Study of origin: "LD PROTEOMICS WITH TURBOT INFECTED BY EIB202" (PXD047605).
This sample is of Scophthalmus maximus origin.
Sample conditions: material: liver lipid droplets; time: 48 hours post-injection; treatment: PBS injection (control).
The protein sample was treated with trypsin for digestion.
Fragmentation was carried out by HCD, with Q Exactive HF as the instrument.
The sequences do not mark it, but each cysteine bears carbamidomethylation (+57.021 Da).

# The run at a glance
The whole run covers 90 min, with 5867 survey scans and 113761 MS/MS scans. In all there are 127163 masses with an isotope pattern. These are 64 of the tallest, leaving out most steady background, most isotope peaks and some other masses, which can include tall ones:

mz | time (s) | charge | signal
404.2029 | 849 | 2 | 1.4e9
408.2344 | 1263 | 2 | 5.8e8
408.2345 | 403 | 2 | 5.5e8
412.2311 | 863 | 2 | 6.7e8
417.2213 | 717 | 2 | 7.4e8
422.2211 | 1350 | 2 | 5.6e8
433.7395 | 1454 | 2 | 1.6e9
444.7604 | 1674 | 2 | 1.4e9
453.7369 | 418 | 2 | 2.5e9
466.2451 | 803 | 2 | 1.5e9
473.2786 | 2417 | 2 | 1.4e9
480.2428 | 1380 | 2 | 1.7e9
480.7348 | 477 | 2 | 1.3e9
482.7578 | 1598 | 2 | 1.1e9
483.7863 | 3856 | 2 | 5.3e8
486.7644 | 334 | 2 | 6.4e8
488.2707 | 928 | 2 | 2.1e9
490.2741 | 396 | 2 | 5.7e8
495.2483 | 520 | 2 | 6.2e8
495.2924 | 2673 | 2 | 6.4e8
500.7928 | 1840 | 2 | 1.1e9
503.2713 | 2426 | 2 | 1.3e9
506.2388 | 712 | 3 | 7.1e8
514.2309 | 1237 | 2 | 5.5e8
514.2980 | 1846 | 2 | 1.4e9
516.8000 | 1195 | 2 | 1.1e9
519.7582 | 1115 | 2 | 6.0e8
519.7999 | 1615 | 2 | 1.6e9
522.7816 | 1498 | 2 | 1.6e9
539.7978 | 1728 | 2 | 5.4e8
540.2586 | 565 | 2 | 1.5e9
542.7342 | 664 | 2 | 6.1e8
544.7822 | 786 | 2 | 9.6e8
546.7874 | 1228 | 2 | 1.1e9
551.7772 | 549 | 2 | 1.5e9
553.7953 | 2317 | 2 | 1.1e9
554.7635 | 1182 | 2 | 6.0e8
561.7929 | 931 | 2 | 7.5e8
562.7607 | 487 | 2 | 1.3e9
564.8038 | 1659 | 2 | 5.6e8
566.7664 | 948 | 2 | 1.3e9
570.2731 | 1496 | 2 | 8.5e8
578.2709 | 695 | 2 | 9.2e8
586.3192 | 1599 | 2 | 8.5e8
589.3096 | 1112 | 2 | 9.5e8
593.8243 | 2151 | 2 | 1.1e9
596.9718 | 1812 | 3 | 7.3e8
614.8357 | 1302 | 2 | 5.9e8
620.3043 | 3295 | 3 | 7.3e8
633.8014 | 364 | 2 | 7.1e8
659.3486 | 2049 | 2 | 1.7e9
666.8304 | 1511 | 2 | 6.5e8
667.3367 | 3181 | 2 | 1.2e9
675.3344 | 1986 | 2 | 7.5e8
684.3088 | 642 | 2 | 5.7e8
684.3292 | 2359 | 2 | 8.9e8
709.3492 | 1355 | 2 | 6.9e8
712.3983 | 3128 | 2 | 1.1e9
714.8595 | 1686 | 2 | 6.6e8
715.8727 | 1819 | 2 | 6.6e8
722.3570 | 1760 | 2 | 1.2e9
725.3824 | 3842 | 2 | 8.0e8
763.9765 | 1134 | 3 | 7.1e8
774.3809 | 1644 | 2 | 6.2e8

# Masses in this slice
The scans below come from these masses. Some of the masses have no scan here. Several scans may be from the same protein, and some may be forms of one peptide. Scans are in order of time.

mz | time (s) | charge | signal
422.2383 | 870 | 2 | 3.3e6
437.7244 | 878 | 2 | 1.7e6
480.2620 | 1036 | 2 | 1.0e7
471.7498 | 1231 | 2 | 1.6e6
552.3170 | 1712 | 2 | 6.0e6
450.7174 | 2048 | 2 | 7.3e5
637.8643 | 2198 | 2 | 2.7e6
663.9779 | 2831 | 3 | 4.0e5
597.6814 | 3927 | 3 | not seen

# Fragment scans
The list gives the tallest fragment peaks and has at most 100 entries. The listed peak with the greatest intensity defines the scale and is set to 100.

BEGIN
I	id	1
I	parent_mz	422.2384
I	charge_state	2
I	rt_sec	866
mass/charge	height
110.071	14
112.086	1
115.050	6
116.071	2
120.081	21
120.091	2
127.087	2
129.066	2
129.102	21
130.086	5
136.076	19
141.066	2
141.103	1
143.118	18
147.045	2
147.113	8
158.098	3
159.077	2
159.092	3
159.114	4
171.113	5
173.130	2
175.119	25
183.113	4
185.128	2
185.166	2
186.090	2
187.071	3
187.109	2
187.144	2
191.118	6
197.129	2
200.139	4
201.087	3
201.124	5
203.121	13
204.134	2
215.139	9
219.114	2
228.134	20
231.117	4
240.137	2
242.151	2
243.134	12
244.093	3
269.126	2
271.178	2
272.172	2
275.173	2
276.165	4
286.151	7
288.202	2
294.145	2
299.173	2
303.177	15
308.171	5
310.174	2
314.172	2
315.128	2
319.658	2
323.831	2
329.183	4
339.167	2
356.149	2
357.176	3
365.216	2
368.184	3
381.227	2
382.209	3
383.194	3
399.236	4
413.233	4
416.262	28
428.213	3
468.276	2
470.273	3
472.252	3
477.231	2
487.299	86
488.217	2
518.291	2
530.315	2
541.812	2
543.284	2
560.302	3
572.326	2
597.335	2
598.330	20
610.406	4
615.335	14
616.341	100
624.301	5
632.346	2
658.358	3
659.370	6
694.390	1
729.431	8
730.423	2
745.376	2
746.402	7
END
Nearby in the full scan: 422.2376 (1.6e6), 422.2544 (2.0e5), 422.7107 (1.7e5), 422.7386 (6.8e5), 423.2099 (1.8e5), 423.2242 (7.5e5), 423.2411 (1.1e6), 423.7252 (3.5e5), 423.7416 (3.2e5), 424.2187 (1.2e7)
Fragment assignments: 175.119 = y(1) +R, 303.177 = y(2) +Q, 416.262 = y(3) +L, 487.299 = y(4) +A, 616.341 = y(5) +E, 729.431 = y(6) +L, 365.216 = y(6) 2+, 115.050 = b(2) +GG, 228.134 = b(3) +L, 357.176 = b(4) +E, 428.213 = b(5) +A, 286.151 = y(2)-NH3, 399.236 = y(3)-NH3, 470.273 = y(4)-NH3, 598.330 = y(5)-H2O, 339.167 = b(4)-H2O, 200.139 = a(3), 329.183 = a(4), 413.233 = p-H2O 2+, 143.118 = internal GL-CO, 171.113 = internal GL, 185.128 = internal AL, 201.087 = internal EA, 215.139 = internal LE-CO, 242.151 = internal LQ, 243.134 = internal LE, 314.172 = internal LEA, 112.086 = Imm-R-NH3
Call: GGLEALQR (confident, 99%)
Protein: GTPase IMAP family member 8 (A0A8D3CPW1)

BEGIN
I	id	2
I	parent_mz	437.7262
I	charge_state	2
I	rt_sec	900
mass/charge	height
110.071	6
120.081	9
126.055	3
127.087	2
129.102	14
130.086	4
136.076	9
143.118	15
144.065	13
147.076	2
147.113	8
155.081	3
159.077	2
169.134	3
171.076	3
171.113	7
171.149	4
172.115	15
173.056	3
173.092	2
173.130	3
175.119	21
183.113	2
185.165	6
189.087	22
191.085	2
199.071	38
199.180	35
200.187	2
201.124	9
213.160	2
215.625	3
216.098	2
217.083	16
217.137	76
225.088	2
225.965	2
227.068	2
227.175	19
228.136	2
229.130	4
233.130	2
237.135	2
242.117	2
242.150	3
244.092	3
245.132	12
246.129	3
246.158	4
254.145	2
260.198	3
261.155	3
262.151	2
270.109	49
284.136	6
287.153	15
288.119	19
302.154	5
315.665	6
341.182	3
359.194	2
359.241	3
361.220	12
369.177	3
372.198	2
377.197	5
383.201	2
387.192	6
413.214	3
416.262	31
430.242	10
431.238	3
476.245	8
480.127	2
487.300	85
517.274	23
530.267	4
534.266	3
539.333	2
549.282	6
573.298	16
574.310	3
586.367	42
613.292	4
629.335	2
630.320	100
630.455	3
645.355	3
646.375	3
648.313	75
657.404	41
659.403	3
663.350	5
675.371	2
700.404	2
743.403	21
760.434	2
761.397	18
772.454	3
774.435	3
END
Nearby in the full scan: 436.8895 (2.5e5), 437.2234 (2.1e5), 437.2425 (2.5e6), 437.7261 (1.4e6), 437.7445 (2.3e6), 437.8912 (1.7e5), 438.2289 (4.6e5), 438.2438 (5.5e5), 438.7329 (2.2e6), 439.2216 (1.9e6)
Fragment assignments: 175.119 = y(1) +R, 262.151 = y(2) +S, 361.220 = y(3) +V, 476.245 = y(4) +D, 573.298 = y(5) +P, 287.153 = y(5) 2+, 630.320 = y(6) +G, 315.665 = y(6) 2+, 743.403 = y(7) +L, 245.132 = b(2) +ML, 302.154 = b(3) +G, 217.137 = a(2), 270.109 = internal GPD, 369.177 = internal GPDV
Call: MLGPDVSR (confident, 99%)
Protein: GTPase IMAP family member 8 (A0A8D3CPW1)
Probably co-isolated: DTAVAGLAR [z=2] - 217.083 = b(2), 246.158 = y(2), 288.119 = b(3), 359.241 = y(3), 416.262 = y(4), 487.300 = y(5), 586.367 = y(6), 657.404 = y(7)

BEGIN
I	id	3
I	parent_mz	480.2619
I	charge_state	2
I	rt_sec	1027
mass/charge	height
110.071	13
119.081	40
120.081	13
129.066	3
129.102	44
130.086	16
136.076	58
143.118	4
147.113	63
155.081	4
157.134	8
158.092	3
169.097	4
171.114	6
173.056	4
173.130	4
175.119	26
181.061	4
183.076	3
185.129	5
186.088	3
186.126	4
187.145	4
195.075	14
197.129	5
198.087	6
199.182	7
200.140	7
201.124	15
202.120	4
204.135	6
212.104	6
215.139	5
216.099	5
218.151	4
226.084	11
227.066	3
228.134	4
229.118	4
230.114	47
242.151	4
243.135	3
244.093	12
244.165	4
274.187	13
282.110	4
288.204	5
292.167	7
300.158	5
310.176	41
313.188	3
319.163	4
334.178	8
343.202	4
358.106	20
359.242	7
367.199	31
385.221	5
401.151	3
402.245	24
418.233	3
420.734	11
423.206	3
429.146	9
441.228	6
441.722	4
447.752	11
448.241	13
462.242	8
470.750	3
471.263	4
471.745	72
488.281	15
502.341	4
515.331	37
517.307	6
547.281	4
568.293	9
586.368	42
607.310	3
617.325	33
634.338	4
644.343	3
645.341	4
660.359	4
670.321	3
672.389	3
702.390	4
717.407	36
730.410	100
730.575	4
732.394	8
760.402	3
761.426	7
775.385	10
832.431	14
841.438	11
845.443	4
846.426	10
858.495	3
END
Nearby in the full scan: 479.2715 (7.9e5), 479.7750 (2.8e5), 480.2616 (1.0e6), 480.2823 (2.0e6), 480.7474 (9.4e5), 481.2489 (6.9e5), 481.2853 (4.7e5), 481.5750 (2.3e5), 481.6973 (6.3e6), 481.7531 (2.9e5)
Fragment assignments: 175.119 = y(1) +R, 288.204 = y(2) +L, 359.242 = y(3) +A, 488.281 = y(4) +E, 617.325 = y(5) +E, 730.410 = y(6) +L, 230.114 = b(2) +TQ, 343.202 = b(3) +L, 158.092 = y(1)-NH3, 300.158 = y(5)-H2O 2+, 841.438 = y(7)-NH3, 420.734 = y(7)-H2O 2+, 212.104 = b(2)-H2O, 202.120 = a(2), 471.745 = p-NH3 2+
Call: TQLEEALR (fairly confident, 90%)
Protein: GTPase IMAP family member 8 (A0A8D3CPW1)
Probably co-isolated: QDMALQVR [z=2] - 244.093 = b(2), 274.187 = y(2), 402.245 = y(3), 515.331 = y(4), 586.368 = y(5), 717.407 = y(6), 832.431 = y(7)

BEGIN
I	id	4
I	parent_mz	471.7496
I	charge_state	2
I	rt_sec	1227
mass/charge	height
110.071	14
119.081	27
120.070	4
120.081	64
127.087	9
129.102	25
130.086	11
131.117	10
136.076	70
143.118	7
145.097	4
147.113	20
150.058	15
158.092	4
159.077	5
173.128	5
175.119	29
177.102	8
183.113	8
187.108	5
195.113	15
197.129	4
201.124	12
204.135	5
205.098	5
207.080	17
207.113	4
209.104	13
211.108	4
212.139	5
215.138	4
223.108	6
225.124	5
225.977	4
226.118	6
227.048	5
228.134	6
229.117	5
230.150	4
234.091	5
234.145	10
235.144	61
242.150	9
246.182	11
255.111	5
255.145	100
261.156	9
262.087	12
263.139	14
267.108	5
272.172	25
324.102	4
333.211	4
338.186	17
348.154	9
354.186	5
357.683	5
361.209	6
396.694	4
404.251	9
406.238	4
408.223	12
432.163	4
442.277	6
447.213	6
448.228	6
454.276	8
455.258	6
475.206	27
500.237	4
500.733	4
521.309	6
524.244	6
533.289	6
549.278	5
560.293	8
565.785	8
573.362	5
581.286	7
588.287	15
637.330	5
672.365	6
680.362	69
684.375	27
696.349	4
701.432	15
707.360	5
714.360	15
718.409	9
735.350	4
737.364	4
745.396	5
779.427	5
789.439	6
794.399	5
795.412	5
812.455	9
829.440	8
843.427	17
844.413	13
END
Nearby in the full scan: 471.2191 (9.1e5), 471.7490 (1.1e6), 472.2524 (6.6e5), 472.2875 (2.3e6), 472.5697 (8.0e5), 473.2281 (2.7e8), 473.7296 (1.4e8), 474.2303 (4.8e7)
Fragment assignments: 147.113 = y(1) +K, 234.145 = y(2) +S, 333.211 = y(3) +V, 404.251 = y(4) +A, 533.289 = y(5) +E, 680.362 = y(6) +F, 843.427 = y(7) +Y, 263.139 = b(2) +VY, 129.102 = y(1)-H2O, 130.086 = y(1)-NH3, 235.144 = a(2), 348.154 = internal FEA, 120.081 = Imm-F, 136.076 = Imm-Y
Call: VYFEAVSK (confident, 99%)
Protein: BAR/IMD domain-containing adapter protein 2-like 1 (SMAX5B_020382, A0A2U9CLN1)

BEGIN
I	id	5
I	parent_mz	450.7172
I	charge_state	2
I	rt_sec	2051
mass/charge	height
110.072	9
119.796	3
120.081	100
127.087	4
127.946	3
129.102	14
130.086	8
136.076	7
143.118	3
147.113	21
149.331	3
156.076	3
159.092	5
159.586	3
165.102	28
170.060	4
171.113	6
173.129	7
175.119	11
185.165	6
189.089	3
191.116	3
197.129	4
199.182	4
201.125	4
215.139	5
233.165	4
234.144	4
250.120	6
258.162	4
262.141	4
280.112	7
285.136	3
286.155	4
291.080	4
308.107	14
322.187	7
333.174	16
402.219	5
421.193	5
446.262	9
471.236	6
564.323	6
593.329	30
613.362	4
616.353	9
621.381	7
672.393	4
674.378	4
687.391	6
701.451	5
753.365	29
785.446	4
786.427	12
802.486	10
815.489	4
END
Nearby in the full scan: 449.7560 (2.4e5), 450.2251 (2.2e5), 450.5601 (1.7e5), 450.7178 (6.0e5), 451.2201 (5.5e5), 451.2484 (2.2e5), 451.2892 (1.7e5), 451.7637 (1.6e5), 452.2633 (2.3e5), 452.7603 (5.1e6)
Fragment assignments: 147.113 = y(1) +K, 262.141 = y(2) +D, 333.174 = y(3) +A, 446.262 = y(4) +L, 593.329 = y(5) +F, 753.365 = y(6) +C, 308.107 = b(2) +FC, 129.102 = y(1)-H2O, 130.086 = y(1)-NH3, 280.112 = a(2), 421.193 = internal CFL, 120.081 = Imm-F
Call: FCFLADK (confident, 99%)
Protein: BAR/IMD domain-containing adapter protein 2-like 1 (SMAX5B_020382, A0A2U9CLN1)

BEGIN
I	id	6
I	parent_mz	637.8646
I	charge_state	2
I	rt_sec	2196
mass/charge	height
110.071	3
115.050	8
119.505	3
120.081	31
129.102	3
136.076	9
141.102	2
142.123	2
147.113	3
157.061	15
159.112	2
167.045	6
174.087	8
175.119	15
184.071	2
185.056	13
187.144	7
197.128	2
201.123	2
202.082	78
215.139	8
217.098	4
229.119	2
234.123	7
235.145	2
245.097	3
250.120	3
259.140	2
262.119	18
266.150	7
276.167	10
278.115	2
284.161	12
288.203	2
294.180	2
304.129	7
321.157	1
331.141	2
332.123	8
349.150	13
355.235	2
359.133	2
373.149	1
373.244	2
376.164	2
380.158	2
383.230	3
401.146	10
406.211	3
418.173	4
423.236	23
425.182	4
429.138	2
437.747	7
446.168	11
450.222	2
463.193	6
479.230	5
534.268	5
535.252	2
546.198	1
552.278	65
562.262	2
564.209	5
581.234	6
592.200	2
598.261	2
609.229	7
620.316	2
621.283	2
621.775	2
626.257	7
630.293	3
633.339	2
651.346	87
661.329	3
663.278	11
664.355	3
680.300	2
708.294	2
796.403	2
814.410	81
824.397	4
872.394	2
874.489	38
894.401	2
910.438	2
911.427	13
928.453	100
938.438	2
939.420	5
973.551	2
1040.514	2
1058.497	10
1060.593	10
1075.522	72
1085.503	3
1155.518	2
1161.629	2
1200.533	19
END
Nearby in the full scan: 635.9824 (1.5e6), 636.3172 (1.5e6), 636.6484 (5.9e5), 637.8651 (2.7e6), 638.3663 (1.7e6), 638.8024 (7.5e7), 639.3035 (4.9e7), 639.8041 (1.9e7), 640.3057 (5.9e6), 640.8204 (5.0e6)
Fragment assignments: 147.113 = y(1) +K, 450.222 = y(4) +SSE, 664.355 = y(6) +TL, 874.489 = y(8) +PL, 437.747 = y(8) 2+, 973.551 = y(9) +V, 1060.593 = y(10) +S, 1161.629 = y(11) +T, 215.139 = b(2) +LT, 129.102 = y(1)-H2O, 197.128 = b(2)-H2O, 284.161 = b(3)-H2O, 383.230 = b(4)-H2O, 187.144 = a(2)
Call: LTSVPLTLSSEK (fairly confident, 90%)
Protein: GTPase IMAP family member 8 (A0A8D3CPW1)
Probably co-isolated: SNFNYVEFTR [z=2] - 175.119 = y(1), 202.082 = b(2), 276.167 = y(2), 349.150 = b(3), 423.236 = y(3), 463.193 = b(4), 552.278 = y(4), 626.257 = b(5), 651.346 = y(5), 814.410 = y(6), 928.453 = y(7), 1075.522 = y(8)

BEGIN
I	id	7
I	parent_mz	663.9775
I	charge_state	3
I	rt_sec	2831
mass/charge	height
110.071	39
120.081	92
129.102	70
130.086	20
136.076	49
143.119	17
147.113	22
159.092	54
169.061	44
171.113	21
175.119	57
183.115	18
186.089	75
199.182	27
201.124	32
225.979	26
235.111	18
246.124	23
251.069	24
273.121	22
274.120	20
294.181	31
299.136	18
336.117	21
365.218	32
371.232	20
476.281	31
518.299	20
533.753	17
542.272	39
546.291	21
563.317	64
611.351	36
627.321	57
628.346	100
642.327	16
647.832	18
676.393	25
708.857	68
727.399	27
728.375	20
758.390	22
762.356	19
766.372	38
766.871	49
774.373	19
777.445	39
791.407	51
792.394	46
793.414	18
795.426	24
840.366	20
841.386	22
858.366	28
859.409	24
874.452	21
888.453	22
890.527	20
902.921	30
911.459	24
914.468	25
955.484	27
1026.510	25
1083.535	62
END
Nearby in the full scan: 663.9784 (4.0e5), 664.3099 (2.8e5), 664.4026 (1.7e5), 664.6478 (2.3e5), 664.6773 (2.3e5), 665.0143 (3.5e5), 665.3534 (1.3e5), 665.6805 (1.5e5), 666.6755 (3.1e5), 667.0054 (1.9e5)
Fragment assignments: 175.119 = y(1) +R, 1026.510 = y(9), 1083.535 = y(10) +G, 542.272 = y(10) 2+, 627.321 = y(12) 2+ +GI, 708.857 = y(13) 2+ +Y, 766.372 = y(14) 2+ +D, 859.409 = y(15) 2+ +W, 902.921 = y(16) 2+ +S, 186.089 = b(2) +GQ, 273.121 = b(3) +S, 533.753 = y(10)-NH3 2+, 169.061 = b(2)-NH3, 336.117 = internal DYG, 110.071 = Imm-H, 136.076 = Imm-Y, 159.092 = Imm-W, 766.871 = y(14) 2+ 13C
Call: GQSWDYGIGGGWDHVTVR (confident, 99%)
Protein: BAR/IMD domain-containing adapter protein 2-like 1 (SMAX5B_020382, A0A2U9CLN1)
Probably co-isolated: IHYENNSPFLTISSITR [z=3] - 476.281 = y(4), 563.317 = y(5), 777.445 = y(7), 890.527 = y(8)

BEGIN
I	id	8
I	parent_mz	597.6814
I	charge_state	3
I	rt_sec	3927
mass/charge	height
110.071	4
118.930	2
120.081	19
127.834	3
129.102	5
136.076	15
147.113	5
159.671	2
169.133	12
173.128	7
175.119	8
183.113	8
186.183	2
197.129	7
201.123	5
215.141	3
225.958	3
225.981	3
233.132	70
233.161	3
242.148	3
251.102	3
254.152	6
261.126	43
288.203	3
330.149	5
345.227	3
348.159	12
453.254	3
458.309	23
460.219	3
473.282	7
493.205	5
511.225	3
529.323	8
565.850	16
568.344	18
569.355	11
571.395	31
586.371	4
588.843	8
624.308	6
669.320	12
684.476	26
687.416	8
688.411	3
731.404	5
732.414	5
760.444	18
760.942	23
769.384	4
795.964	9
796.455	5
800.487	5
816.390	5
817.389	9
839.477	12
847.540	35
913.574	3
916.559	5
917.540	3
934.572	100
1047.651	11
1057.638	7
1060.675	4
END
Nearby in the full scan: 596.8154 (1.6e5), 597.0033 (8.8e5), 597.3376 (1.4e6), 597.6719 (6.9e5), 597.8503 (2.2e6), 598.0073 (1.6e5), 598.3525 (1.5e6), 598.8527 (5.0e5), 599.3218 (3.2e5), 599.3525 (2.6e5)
Fragment assignments: 175.119 = y(1) +R, 345.227 = y(3) +LG, 473.282 = y(4) +Q, 586.371 = y(5) +L, 687.416 = y(6) +T, 800.487 = y(7) +L, 913.574 = y(8) +L, 760.444 = y(14) 2+, 795.964 = y(15) 2+ +A, 839.477 = y(16) 2+ +S, 201.123 = b(2) +LS, 183.113 = b(2)-H2O, 254.152 = b(3)-H2O, 173.128 = a(2), 110.071 = Imm-H, 120.081 = Imm-F, 760.942 = y(14) 2+ 13C
Call: LSAPGPHAFLLTLQLGR (confident, 99%)
Protein: GTPase IMAP family member 8 (A0A8D3CPW1)
Probably co-isolated: M[Oxidation]LSYIIGLIR [z=2] - 261.126 = b(2), 288.203 = y(2), 348.159 = b(3), 458.309 = y(4), 511.225 = b(4), 571.395 = y(5), 624.308 = b(5), 684.476 = y(6), 847.540 = y(7), 934.572 = y(8), 1047.651 = y(9)

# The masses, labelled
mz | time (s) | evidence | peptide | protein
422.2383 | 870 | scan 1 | GGLEALQR | GTPase IMAP family member 8 (A0A8D3CPW1)
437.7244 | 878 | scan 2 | MLGPDVSR | GTPase IMAP family member 8 (A0A8D3CPW1)
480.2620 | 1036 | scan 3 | TQLEEALR | GTPase IMAP family member 8 (A0A8D3CPW1)
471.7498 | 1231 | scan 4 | VYFEAVSK | BAR/IMD domain-containing adapter protein 2-like 1 (A0A2U9CLN1)
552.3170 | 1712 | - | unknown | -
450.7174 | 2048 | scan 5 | FCFLADK | BAR/IMD domain-containing adapter protein 2-like 1 (A0A2U9CLN1)
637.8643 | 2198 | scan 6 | LTSVPLTLSSEK | GTPase IMAP family member 8 (A0A8D3CPW1)
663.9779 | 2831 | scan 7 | GQSWDYGIGGGWDHVTVR | BAR/IMD domain-containing adapter protein 2-like 1 (A0A2U9CLN1)
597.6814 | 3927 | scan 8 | LSAPGPHAFLLTLQLGR | GTPase IMAP family member 8 (A0A8D3CPW1)

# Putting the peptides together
- Scans 1, 2, 3, 6 and 8: 5 peptides of GTPase IMAP family member 8 (A0A8D3CPW1). These scans cover residues 35-46, 76-100 and 107-122 of its 241 residues.
- Scans 4, 5 and 7: 3 peptides of BAR/IMD domain-containing adapter protein 2-like 1 (SMAX5B_020382, A0A2U9CLN1). These scans cover residues 50-57, 192-198 and 1629-1646 of its 1686 residues.